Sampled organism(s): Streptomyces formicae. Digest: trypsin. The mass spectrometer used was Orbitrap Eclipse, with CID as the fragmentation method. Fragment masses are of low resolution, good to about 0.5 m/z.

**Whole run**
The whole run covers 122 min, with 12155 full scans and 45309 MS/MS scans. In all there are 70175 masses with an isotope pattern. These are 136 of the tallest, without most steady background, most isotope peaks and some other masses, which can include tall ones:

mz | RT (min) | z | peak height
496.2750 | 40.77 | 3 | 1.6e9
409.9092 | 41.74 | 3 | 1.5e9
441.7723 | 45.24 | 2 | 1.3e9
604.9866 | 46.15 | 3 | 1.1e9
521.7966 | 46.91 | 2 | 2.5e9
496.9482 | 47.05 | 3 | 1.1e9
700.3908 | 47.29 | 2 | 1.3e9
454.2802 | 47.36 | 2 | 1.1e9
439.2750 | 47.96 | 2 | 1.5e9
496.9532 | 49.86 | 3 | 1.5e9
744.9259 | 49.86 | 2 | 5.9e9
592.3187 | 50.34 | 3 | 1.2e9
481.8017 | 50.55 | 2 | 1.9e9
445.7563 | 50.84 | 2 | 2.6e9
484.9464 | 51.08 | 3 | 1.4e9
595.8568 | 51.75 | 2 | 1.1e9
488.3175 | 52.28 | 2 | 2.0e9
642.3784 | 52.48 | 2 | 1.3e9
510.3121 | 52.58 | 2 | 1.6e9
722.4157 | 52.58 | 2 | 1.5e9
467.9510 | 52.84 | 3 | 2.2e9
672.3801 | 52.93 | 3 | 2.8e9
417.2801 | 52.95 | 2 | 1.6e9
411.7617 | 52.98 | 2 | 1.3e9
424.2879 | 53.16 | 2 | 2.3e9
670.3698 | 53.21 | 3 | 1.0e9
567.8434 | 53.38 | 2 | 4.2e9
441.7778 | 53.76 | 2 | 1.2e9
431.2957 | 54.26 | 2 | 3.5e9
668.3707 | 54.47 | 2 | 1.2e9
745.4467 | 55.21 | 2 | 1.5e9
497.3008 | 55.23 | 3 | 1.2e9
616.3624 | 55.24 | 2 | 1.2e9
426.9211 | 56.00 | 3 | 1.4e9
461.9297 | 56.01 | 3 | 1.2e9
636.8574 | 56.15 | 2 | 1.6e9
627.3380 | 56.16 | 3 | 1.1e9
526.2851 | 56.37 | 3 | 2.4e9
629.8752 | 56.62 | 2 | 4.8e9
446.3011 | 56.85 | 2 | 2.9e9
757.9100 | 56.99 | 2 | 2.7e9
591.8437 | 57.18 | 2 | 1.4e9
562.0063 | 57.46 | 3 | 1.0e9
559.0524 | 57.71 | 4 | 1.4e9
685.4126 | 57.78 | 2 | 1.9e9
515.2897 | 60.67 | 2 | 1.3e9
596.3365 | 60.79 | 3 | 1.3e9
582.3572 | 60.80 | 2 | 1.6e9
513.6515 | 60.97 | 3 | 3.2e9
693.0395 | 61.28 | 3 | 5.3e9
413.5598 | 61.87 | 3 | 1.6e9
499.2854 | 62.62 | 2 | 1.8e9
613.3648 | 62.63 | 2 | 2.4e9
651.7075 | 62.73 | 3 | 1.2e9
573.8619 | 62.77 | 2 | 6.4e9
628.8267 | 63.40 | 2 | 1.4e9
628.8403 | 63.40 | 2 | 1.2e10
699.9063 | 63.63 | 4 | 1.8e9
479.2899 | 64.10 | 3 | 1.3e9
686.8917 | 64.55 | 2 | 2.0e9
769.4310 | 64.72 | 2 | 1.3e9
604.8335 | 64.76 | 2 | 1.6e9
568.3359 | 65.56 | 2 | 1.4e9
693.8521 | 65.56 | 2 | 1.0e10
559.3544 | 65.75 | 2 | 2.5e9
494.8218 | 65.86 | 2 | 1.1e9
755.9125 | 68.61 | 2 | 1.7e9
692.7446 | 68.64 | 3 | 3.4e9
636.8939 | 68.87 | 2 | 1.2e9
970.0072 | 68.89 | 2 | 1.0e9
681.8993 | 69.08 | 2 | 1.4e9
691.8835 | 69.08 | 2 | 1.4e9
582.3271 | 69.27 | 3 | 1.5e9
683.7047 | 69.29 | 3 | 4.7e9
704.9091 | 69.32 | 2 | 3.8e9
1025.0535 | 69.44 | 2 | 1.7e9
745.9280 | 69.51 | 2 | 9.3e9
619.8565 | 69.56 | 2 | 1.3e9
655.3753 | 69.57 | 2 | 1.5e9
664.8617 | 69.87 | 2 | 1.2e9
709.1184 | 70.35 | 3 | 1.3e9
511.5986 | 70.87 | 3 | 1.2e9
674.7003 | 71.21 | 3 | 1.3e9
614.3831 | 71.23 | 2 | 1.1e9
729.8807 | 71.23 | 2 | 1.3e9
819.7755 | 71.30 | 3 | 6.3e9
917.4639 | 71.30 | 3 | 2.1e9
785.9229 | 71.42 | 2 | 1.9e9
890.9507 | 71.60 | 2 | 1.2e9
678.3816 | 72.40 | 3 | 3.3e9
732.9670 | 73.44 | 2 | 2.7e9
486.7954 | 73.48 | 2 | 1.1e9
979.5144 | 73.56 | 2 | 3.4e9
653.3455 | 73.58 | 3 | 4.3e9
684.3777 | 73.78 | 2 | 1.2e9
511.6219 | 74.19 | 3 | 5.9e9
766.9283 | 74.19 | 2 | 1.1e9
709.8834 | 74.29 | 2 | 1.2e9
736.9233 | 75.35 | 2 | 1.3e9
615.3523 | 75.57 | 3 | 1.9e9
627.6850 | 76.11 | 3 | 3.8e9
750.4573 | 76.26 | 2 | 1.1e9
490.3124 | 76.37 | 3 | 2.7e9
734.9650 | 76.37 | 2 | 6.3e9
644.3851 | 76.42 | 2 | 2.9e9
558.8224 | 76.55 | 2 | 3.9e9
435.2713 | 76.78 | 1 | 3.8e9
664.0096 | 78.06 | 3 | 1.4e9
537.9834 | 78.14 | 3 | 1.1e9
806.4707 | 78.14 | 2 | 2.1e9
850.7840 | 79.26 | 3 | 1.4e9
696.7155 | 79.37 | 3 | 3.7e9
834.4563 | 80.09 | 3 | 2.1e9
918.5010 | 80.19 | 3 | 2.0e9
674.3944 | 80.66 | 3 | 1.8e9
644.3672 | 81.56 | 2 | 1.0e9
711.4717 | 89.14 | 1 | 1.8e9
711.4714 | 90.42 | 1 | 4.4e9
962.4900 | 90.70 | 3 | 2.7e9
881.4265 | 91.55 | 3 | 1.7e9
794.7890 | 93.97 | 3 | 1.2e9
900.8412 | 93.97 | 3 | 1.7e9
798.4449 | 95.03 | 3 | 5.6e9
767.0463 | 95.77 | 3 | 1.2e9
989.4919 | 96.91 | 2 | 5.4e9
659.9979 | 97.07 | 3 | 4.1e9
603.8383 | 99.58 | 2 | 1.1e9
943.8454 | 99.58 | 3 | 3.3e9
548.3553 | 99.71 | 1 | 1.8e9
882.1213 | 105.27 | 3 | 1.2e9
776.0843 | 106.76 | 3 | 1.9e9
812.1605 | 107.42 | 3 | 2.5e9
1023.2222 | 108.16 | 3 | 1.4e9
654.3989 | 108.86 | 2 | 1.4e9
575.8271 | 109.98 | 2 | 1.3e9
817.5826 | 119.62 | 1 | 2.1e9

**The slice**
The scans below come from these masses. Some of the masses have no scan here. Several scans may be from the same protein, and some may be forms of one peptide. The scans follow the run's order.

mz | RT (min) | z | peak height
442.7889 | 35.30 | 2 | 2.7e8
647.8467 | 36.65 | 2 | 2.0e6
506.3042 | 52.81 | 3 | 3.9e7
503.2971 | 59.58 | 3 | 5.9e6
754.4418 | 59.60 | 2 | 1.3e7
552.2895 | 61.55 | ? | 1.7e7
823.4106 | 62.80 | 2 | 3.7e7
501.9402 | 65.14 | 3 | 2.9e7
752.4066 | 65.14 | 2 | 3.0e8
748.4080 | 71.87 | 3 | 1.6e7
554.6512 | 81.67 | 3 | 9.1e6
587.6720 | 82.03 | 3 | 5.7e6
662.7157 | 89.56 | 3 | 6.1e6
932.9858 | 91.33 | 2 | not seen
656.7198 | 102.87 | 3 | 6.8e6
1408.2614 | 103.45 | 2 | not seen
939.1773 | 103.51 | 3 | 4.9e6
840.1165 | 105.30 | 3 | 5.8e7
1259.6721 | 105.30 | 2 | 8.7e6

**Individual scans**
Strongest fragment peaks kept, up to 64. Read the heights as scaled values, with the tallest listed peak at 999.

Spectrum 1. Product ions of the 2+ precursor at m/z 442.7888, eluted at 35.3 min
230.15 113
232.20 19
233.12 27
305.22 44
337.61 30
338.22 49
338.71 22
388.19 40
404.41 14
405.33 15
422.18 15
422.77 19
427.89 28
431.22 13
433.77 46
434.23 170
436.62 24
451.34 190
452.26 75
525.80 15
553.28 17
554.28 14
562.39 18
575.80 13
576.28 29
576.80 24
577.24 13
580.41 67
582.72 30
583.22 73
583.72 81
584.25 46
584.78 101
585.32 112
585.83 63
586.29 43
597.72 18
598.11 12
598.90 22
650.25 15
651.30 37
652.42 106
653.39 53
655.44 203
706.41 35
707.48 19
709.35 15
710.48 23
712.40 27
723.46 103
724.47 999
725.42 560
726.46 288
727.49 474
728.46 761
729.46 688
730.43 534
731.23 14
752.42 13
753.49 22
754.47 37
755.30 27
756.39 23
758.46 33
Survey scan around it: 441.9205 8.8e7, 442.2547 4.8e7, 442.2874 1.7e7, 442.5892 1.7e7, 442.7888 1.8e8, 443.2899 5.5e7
Peak assignments: none made
Putative peptide: unidentified

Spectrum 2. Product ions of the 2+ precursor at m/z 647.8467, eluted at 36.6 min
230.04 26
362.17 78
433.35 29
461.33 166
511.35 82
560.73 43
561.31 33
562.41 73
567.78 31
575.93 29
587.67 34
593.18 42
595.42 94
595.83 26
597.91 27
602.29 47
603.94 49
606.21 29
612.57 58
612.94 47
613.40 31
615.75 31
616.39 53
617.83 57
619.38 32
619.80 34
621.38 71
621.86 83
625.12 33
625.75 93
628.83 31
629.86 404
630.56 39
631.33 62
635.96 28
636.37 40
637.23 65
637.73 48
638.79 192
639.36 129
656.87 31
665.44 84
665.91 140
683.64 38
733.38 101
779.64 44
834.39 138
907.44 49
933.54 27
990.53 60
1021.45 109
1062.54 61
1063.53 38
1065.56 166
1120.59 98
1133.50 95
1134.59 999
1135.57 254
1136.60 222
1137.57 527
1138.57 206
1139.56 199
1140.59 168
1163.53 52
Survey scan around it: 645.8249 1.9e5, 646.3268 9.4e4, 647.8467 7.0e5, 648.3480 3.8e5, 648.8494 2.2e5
Peak assignments: {"733.38": "y6", "834.39": "y7", "933.54": "y8", "362.17": "b1", "461.33": "b2", "562.41": "b3", "619.38": "b4", "907.44": "b6", "1021.45": "b7", "1120.59": "b8", "433.35": "a2", "638.79": "p-H2O++"}
Putative peptide: [TMTpro]-GVTGC[Carbamidomethyl]QNVR [fairly confident, 90%]
From: B12-binding domain-containing protein (KY5_0358, A0A291Q1K8)

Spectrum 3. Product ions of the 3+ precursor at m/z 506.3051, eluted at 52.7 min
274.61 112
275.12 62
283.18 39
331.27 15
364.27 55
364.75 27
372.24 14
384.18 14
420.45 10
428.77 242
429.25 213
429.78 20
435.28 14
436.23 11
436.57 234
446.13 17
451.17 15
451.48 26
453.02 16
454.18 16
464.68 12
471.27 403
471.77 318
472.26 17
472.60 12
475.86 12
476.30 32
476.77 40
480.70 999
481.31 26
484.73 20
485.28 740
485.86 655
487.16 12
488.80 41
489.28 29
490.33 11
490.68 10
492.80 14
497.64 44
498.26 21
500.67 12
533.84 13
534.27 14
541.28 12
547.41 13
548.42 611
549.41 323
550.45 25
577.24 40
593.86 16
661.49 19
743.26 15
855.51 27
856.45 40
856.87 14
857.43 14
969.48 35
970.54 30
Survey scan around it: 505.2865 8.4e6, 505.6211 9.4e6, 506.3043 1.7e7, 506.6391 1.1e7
Peak assignments: {"451.48": "y1", "548.42": "y2", "274.61": "y2++", "488.80": "y6++", "364.27": "b4++", "856.45": "b5", "428.77": "b5++", "969.48": "b6", "485.28": "b6++", "476.30": "b6-H2O++"}
Putative peptide: [TMTpro]-VHADEIPK[TMTpro] [confident, 98%]
From: Secreted protein (KY5_3790c, A0A291QB71)

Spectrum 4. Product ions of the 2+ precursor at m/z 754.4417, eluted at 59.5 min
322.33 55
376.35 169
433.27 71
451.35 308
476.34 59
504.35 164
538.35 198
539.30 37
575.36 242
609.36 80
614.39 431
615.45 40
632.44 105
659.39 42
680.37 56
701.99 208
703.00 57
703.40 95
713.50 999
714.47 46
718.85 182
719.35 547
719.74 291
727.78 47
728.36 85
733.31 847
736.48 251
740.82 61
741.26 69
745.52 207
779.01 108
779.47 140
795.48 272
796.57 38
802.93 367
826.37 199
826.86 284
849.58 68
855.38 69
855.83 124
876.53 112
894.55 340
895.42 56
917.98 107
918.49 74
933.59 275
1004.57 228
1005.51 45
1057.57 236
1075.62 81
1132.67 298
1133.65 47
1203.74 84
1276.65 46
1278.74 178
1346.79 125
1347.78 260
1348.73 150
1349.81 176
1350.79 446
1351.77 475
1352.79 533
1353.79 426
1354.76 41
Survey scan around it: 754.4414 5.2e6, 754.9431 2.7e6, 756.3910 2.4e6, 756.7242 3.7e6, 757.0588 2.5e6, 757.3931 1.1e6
Peak assignments: {"451.35": "y1", "614.39": "y2", "713.50": "y3", "933.59": "y5", "1004.57": "y6", "1075.62": "y7", "538.35": "y7++", "1132.67": "y8", "376.35": "b1", "433.27": "b2", "504.35": "b3", "575.36": "b4", "632.44": "b5", "795.48": "b6", "894.55": "b7", "1057.57": "b8", "476.34": "a3", "876.53": "y4 or b7-H2O", "745.52": "p-H2O++", "615.45": "y2 13C", "714.47": "y3 13C", "796.57": "b6 13C", "895.42": "b7 13C", "1005.51": "y6 13C", "1133.65": "y8 13C"}
Putative peptide: [TMTpro]-AGAAGYVYK[TMTpro] [confident, 99%]
From: Putative two-component system response regulator (KY5_1705c, A0A291Q5G2)

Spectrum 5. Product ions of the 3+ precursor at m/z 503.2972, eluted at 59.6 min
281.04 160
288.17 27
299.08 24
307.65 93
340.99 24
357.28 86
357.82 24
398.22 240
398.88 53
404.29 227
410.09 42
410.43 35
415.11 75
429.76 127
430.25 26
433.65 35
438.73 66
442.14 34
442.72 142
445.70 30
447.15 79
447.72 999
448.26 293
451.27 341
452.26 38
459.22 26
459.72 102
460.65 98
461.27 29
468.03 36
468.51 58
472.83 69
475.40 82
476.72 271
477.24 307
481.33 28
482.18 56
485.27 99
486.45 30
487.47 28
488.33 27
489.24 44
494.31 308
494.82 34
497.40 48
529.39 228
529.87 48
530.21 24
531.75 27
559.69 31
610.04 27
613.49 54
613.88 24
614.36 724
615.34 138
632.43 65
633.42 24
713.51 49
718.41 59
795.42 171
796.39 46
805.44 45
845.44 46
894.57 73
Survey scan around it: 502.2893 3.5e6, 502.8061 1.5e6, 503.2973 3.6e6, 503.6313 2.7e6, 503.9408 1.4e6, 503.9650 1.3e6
The same neutral mass as scan 4, in a different charge state and at about the same time. The peaks in common include that scan's b5, b6, b7, y1, y2 and y3.
Peak assignments: {"451.27": "y1", "614.36": "y2", "713.51": "y3", "357.28": "y3++", "632.43": "b5", "795.42": "b6", "398.22": "b6++", "894.57": "b7", "447.72": "b7++", "529.39": "b8++", "307.65": "y2++ or b5-H2O++", "452.26": "y1 13C", "615.34": "y2 13C", "633.42": "b5 13C", "796.39": "b6 13C"}
Putative peptide: [TMTpro]-AGAAGYVYK[TMTpro] [confident, 98%]
From: Putative two-component system response regulator (KY5_1705c, A0A291Q5G2)

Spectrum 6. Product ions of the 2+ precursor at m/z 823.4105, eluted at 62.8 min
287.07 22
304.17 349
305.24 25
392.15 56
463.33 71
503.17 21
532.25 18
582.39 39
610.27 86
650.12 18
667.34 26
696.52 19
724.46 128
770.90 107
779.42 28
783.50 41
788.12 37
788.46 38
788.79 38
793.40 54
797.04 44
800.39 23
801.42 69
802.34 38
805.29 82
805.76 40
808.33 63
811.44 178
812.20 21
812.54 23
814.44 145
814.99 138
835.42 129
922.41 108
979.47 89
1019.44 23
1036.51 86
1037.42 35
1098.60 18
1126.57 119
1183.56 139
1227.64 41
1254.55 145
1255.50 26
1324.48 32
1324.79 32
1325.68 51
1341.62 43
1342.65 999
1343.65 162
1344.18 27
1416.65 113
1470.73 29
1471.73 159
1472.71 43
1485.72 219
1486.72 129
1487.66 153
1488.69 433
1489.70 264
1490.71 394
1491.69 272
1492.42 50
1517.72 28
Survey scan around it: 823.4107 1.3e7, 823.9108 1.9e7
Peak assignments: {"304.17": "y2", "667.34": "y5", "835.42": "y7", "922.41": "y8", "1036.51": "y9", "1183.56": "y10", "1254.55": "y11", "392.15": "b1", "463.33": "b2", "610.27": "b3", "724.46": "b4", "811.44": "b5", "979.47": "b7", "1126.57": "b8", "1227.64": "b9", "1342.65": "b10", "1471.73": "b11", "287.07": "y2-NH3", "503.17": "y4-NH3", "1019.44": "y9-NH3", "793.40": "b5-H2O", "1324.79": "b10-H2O", "1325.68": "b10-NH3", "582.39": "a3", "783.50": "a5", "1098.60": "a8", "814.44": "p-H2O++", "1037.42": "y9 13C", "1255.50": "y11 13C", "1343.65": "b10 13C", "1472.71": "b11 13C"}
Putative peptide: [TMTpro]-SAFNSPAFTDER [confident, 99%]
From: Acetyltransferase (KY5_8048, A0A291QNE5)

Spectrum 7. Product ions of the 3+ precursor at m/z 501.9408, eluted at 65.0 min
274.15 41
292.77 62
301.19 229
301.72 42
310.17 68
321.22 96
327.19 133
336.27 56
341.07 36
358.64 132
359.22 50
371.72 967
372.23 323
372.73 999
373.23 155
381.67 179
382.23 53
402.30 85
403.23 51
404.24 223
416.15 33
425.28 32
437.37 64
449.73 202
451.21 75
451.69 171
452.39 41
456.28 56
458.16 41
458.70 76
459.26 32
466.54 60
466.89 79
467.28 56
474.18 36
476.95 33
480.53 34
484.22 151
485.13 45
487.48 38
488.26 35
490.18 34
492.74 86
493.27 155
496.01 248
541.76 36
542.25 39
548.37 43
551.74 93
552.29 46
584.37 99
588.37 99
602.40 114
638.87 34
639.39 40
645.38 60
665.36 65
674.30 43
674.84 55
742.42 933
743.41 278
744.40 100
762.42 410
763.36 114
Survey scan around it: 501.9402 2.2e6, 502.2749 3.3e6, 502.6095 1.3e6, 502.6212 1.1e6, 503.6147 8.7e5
Peak assignments: {"274.15": "y2", "402.30": "y3", "588.37": "y4", "645.38": "y5", "742.42": "y6", "371.72": "y6++", "451.69": "y7++", "404.24": "b1", "602.40": "b3", "762.42": "b4", "551.74": "b7++", "493.27": "y8-H2O++", "584.37": "b3-H2O", "449.73": "b6-H2O++", "496.01": "p-H2O+++", "743.41": "y6 13C", "763.36": "b4 13C"}
Putative peptide: [TMTpro]-VPTC[Carbamidomethyl]PGWQVR [confident, 99%]
From: Mycothiol-dependent maleylpyruvate isomerase metal-binding domain-containing protein (KY5_0860, A0A291Q2Y7)

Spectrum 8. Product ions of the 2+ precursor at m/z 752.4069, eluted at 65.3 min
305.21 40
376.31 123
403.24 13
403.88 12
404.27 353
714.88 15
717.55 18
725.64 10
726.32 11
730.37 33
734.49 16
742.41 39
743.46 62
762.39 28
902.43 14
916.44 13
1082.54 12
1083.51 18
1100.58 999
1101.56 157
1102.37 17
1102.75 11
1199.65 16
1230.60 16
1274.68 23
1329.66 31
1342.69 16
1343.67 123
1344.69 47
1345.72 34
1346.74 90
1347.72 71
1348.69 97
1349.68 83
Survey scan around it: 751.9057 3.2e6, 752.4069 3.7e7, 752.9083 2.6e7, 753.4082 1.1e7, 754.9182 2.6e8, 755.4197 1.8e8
The same neutral mass as scan 7, in a different charge state and at about the same time. The peaks in common include scan 7's b1, b4 and y6.
Peak assignments: {"742.41": "y6", "1100.58": "y9", "404.27": "b1", "762.39": "b4", "916.44": "b6", "1230.60": "b8", "1329.66": "b9", "1082.54": "y9-H2O", "376.31": "a1", "743.46": "p-H2O++", "1101.56": "y9 13C"}
Putative peptide: [TMTpro]-VPTC[Carbamidomethyl]PGWQVR [confident, 99%]
From: Mycothiol-dependent maleylpyruvate isomerase metal-binding domain-containing protein (KY5_0860, A0A291Q2Y7)

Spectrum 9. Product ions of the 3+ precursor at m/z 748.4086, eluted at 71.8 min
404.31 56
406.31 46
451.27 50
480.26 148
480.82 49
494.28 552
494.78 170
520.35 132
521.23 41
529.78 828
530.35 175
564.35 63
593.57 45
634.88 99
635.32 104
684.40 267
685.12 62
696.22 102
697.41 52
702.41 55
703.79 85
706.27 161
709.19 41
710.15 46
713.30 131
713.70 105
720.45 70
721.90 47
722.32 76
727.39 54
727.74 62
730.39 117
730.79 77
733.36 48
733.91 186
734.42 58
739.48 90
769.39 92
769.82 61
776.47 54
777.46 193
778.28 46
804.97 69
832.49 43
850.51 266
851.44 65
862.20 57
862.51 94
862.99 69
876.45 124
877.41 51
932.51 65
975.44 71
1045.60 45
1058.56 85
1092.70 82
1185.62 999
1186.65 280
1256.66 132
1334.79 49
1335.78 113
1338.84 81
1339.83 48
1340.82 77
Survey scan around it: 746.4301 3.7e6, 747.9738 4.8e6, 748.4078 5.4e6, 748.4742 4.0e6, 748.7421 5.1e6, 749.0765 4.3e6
Peak assignments: {"520.35": "y5", "635.32": "y6", "706.27": "y7", "777.46": "y8", "876.45": "y9", "975.44": "y10", "1185.62": "y12", "593.57": "y12++", "1256.66": "y13", "406.31": "b1", "850.51": "b5", "494.28": "b6++", "1058.56": "b7", "529.78": "b7++", "634.88": "b9++", "684.40": "b10++", "733.91": "b11++", "769.39": "b12++", "804.97": "b13++", "862.51": "b14++", "832.49": "b5-H2O", "521.23": "y5 13C", "778.28": "y8 13C", "851.44": "b5 13C", "877.41": "y9 13C", "1186.65": "y12 13C"}
Putative peptide: [TMTpro]-TPVTFHAPLVVAADGNSSR [confident, 99%]
From: Geranylgeranyl diphosphate reductase (KY5_4703, A0A291QDE6)

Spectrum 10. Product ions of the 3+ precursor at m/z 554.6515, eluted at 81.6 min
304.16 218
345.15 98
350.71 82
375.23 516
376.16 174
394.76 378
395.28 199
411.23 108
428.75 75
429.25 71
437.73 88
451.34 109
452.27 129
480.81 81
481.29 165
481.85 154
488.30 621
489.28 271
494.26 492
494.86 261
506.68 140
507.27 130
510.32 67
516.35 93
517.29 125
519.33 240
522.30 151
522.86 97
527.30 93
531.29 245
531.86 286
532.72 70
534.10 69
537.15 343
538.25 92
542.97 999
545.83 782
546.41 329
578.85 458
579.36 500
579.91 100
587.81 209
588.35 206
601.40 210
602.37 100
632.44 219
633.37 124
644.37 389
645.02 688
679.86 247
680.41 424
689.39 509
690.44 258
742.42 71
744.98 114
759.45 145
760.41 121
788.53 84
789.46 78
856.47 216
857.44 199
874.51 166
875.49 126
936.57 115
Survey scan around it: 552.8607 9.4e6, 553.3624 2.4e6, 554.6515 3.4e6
Peak assignments: {"304.16": "y2", "375.23": "y3", "488.30": "y4", "601.40": "y5", "759.45": "y7", "874.51": "y8", "437.73": "y8++", "519.33": "b2", "632.44": "b3", "689.39": "b4", "788.53": "b5", "452.27": "b6++", "480.81": "b7++", "531.29": "b8++", "587.81": "b9++", "644.37": "b10++", "679.86": "b11++", "742.42": "y7-NH3", "428.75": "y8-H2O++", "578.85": "b9-H2O++", "376.16": "y3 13C", "489.28": "y4 13C", "602.37": "y5 13C", "690.44": "b4 13C"}
Putative peptide: [TMTpro]-DVLGVDGTLLAER [confident, 99%]
From: C-terminal domain of CinA-like protein, YdeJ (KY5_5882, A0A291QGG9)

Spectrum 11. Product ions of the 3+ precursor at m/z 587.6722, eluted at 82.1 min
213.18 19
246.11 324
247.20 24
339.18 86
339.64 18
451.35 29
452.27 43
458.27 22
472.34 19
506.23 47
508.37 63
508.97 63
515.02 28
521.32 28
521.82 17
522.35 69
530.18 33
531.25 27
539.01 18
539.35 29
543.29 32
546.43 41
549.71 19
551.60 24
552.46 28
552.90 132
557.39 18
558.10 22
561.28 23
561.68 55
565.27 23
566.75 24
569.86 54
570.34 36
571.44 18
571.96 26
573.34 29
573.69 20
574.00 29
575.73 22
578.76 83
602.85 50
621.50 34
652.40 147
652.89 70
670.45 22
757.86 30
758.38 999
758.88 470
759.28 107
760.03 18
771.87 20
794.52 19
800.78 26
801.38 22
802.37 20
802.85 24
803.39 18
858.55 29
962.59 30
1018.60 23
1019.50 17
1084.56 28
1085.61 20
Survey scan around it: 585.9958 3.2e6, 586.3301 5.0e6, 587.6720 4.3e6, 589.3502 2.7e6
Peak assignments: {"246.11": "y2", "458.27": "y4", "670.45": "y6", "801.38": "y7", "858.55": "y8", "1084.56": "y10", "339.18": "b3++", "546.43": "b7++", "602.85": "b8++", "652.40": "b9++", "758.38": "b11++", "539.35": "y5-H2O", "1085.61": "y10 13C"}
Putative peptide: [TMTpro]-RTDLIGMIVPDAR [confident, 99%]
From: LacI family DNA-binding transcriptional regulator (J4032_34870, A0ABY3WV41)

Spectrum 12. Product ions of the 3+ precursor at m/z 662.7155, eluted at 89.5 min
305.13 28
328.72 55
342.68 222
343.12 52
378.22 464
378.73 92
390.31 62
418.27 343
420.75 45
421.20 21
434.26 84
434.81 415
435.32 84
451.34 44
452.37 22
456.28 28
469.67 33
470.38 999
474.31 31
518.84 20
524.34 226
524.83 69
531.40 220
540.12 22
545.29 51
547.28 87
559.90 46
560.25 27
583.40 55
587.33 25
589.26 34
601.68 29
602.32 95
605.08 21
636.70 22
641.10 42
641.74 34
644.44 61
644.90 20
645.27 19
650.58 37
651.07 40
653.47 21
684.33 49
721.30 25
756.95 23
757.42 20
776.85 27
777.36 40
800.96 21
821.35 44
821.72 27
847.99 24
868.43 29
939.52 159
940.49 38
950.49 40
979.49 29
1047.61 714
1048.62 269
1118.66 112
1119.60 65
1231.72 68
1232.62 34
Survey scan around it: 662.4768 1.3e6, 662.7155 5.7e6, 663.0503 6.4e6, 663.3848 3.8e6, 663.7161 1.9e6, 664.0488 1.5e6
Peak assignments: {"474.31": "y4", "545.29": "y5", "950.49": "y8", "1047.61": "y9", "524.34": "y9++", "1118.66": "y10", "559.90": "y10++", "1231.72": "y11", "434.26": "b1", "547.28": "b2", "684.33": "b3", "342.68": "b3++", "378.22": "b4++", "868.43": "b5", "434.81": "b5++", "939.52": "b6", "470.38": "b6++", "583.40": "b8++", "756.95": "b11++", "456.28": "y4-H2O", "940.49": "b6 13C", "1048.62": "y9 13C", "1119.60": "y10 13C", "1232.62": "y11 13C"}
Putative peptide: [TMTpro]-ELHALAPEYIASLVR [confident, 99%]
From: B12-binding domain-containing protein (KY5_0358, A0A291Q1K8)

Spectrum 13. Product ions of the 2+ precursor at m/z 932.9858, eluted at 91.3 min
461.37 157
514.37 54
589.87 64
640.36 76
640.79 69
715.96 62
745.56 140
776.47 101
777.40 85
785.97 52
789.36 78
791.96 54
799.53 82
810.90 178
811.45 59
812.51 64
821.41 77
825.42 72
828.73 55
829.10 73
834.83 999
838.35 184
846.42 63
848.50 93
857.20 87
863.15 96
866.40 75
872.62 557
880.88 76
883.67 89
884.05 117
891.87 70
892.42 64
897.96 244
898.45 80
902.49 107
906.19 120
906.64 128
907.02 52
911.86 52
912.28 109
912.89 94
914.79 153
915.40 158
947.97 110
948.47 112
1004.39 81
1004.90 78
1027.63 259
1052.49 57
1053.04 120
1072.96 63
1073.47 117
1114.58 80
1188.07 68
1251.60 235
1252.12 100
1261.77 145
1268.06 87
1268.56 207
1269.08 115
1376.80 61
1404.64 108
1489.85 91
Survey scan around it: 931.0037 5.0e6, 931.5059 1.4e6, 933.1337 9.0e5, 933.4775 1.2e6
Peak assignments: none made
Putative peptide: no confident match

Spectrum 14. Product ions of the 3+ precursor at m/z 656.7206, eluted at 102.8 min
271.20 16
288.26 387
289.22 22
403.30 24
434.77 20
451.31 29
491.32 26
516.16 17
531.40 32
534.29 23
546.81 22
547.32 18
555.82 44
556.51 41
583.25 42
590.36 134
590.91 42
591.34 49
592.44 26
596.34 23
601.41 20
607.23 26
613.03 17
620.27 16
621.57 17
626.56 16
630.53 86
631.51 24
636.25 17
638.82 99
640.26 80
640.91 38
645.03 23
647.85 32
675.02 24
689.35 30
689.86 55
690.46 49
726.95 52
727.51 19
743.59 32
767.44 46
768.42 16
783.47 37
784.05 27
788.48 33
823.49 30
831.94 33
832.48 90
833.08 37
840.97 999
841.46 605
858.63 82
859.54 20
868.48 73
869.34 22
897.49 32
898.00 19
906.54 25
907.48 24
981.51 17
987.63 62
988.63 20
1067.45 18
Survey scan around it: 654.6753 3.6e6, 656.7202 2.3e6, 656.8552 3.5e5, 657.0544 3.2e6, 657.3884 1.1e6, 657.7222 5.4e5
Peak assignments: {"288.26": "y2", "403.30": "y3", "767.44": "y6", "868.48": "y7", "434.77": "y7++", "491.32": "y8++", "555.82": "y9++", "531.40": "b2", "630.53": "b3", "743.59": "b4", "858.63": "b5", "987.63": "b6", "726.95": "b10++", "783.47": "b11++", "840.97": "b12++", "631.51": "b3 13C", "768.42": "y6 13C", "859.54": "b5 13C", "869.34": "y7 13C", "988.63": "b6 13C"}
Putative peptide: [TMTpro]-LLVLDELTNHLDIR [confident, 99%]
From: ABC transporter domain-containing protein (KY5_0611c, A0A291Q1P4)

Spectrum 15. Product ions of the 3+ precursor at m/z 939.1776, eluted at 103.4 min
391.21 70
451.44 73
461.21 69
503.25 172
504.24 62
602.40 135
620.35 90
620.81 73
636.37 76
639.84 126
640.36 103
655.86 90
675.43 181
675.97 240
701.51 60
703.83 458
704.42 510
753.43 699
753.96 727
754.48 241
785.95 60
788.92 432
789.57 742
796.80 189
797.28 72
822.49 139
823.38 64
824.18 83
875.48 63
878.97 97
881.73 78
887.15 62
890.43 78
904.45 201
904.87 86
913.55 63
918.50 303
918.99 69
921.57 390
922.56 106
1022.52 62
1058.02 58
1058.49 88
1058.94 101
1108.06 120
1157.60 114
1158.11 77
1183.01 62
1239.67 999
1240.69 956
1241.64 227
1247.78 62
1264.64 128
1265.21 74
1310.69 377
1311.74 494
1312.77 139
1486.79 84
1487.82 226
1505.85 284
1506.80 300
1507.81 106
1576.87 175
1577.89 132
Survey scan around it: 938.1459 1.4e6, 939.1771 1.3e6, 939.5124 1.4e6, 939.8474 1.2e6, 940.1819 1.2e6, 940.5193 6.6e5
Peak assignments: {"503.25": "y5", "602.40": "y6", "701.51": "y7", "1239.67": "y12", "620.35": "y12++", "1310.69": "y13", "655.86": "y13++", "822.49": "b5", "921.57": "b6", "639.84": "b9++", "675.43": "b10++", "1505.85": "b12", "753.43": "b12++", "1576.87": "b13", "788.92": "b13++", "1058.49": "b18++", "1108.06": "b19++", "1157.60": "b20++", "1264.64": "b22++", "1487.82": "b12-H2O", "504.24": "y5 13C", "823.38": "b5 13C", "922.56": "b6 13C", "1240.69": "y12 13C", "1506.80": "b12 13C", "1577.89": "b13 13C"}
Putative peptide: [TMTpro]-EAFAVVLDEAGVAPEAQLVVDVGGR [fairly confident, 90%]
From: Putative esterase (KY5_7982, A0A291QMC3)

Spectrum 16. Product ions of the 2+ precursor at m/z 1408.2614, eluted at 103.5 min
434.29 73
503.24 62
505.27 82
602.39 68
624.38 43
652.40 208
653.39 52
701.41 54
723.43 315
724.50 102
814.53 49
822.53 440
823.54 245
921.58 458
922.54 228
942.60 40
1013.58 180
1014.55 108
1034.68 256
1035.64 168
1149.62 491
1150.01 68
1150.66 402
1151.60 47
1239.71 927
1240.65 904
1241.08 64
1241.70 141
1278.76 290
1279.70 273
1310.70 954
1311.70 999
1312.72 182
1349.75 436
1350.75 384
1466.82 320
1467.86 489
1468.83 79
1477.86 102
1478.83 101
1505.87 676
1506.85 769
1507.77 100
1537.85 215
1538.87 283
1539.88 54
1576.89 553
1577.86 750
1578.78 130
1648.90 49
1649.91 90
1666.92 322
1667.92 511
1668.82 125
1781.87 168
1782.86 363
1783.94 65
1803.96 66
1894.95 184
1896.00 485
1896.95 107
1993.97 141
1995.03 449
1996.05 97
Same neutral mass as scan 15, at another charge and at about the same time. Recurring here: that scan's b6, b12, b13, y5, y6, y7, y12 and y13.
Peak assignments: {"503.24": "y5", "602.39": "y6", "701.41": "y7", "814.53": "y8", "942.60": "y9", "1013.58": "y10", "1239.71": "y12", "1310.70": "y13", "1466.82": "y15", "1537.85": "y16", "1666.92": "y17", "1781.87": "y18", "1894.95": "y19", "1993.97": "y20", "434.29": "b1", "505.27": "b2", "652.40": "b3", "723.43": "b4", "822.53": "b5", "921.58": "b6", "1034.68": "b7", "1149.62": "b8", "1278.76": "b9", "1349.75": "b10", "1505.87": "b12", "1576.89": "b13", "1648.90": "y17-H2O", "1649.91": "y17-NH3", "624.38": "a3", "1477.86": "a12", "653.39": "b3 13C", "724.50": "b4 13C", "823.54": "b5 13C", "922.54": "b6 13C", "1014.55": "y10 13C", "1035.64": "b7 13C", "1240.65": "y12 13C", "1279.70": "b9 13C", "1350.75": "b10 13C", "1506.85": "b12 13C"}
Putative peptide: [TMTpro]-EAFAVVLDEAGVAPEAQLVVDVGGR [confident, 99%]
From: Putative esterase (KY5_7982, A0A291QMC3)

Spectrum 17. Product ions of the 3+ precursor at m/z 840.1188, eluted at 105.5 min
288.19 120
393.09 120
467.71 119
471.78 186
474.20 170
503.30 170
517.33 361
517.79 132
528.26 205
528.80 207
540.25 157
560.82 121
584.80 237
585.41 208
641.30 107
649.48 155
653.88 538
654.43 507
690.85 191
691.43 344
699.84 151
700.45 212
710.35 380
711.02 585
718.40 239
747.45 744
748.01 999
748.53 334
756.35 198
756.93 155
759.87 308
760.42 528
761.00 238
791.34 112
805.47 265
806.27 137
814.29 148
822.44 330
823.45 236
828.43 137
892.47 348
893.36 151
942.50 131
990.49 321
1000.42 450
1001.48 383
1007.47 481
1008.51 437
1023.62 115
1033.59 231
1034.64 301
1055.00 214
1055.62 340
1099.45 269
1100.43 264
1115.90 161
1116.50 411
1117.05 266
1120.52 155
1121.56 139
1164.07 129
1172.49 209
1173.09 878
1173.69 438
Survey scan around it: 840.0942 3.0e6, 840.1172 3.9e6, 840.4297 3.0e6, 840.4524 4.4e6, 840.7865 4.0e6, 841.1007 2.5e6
Peak assignments: {"288.19": "y2", "474.20": "y3", "718.40": "y5", "805.47": "y6", "892.47": "y7", "1007.47": "y8", "1120.52": "y9", "560.82": "y9++", "503.30": "b2", "942.50": "b6", "1055.62": "b7", "649.48": "b9++", "699.84": "b10++", "756.35": "b11++", "814.29": "b12++", "1116.50": "b17++", "1173.09": "b18++", "747.45": "b11-H2O++", "806.27": "y6 13C", "893.36": "y7 13C", "1121.56": "y9 13C"}
Putative peptide: [TMTpro]-VVPNEVILETIDSSDEWIR [confident, 99%]
From: Beta-ketoacyl-[acyl-carrier-protein] synthase III (fabH, A0A291Q7T2)

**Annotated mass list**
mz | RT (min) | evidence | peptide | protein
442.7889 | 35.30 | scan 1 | unassigned | -
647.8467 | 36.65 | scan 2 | [TMTpro]-GVTGC[Carbamidomethyl]QNVR | B12-binding domain-containing protein (A0A291Q1K8)
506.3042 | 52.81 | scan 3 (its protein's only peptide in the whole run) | [TMTpro]-VHADEIPK[TMTpro] | Secreted protein (A0A291QB71) (rests on one peptide)
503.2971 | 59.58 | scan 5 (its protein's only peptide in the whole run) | [TMTpro]-AGAAGYVYK[TMTpro] | Putative two-component system response regulator (A0A291Q5G2) (rests on one peptide)
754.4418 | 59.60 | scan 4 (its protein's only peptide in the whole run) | [TMTpro]-AGAAGYVYK[TMTpro] | Putative two-component system response regulator (A0A291Q5G2) (rests on one peptide)
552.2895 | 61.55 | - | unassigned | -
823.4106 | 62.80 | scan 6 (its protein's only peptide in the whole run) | [TMTpro]-SAFNSPAFTDER | Acetyltransferase (A0A291QNE5) (rests on one peptide)
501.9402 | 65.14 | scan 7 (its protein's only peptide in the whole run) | [TMTpro]-VPTC[Carbamidomethyl]PGWQVR | Mycothiol-dependent maleylpyruvate isomerase metal-binding domain-containing protein (A0A291Q2Y7) (rests on one peptide)
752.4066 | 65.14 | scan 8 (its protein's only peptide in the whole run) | [TMTpro]-VPTC[Carbamidomethyl]PGWQVR | Mycothiol-dependent maleylpyruvate isomerase metal-binding domain-containing protein (A0A291Q2Y7) (rests on one peptide)
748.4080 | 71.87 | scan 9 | [TMTpro]-TPVTFHAPLVVAADGNSSR | Geranylgeranyl diphosphate reductase (A0A291QDE6)
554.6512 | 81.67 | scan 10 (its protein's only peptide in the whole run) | [TMTpro]-DVLGVDGTLLAER | C-terminal domain of CinA-like protein, YdeJ (A0A291QGG9) (rests on one peptide)
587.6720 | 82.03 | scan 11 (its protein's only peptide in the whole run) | [TMTpro]-RTDLIGMIVPDAR | LacI family DNA-binding transcriptional regulator (A0ABY3WV41) (rests on one peptide)
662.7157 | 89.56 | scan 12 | [TMTpro]-ELHALAPEYIASLVR | B12-binding domain-containing protein (A0A291Q1K8)
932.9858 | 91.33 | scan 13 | unassigned | -
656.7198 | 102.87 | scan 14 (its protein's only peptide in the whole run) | [TMTpro]-LLVLDELTNHLDIR | ABC transporter domain-containing protein (A0A291Q1P4) (rests on one peptide)
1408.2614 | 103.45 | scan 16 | [TMTpro]-EAFAVVLDEAGVAPEAQLVVDVGGR | Putative esterase (A0A291QMC3)
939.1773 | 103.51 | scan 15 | [TMTpro]-EAFAVVLDEAGVAPEAQLVVDVGGR | Putative esterase (A0A291QMC3)
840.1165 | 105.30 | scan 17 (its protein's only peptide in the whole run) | [TMTpro]-VVPNEVILETIDSSDEWIR | fabH (rests on one peptide)
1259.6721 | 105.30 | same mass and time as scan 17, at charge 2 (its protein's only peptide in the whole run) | [TMTpro]-VVPNEVILETIDSSDEWIR | fabH (rests on one peptide)

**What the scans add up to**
- Scans 2 and 12: 2 peptides of B12-binding domain-containing protein (KY5_0358, A0A291Q1K8). These scans cover residues 109-123 and 385-393 of its 850 residues.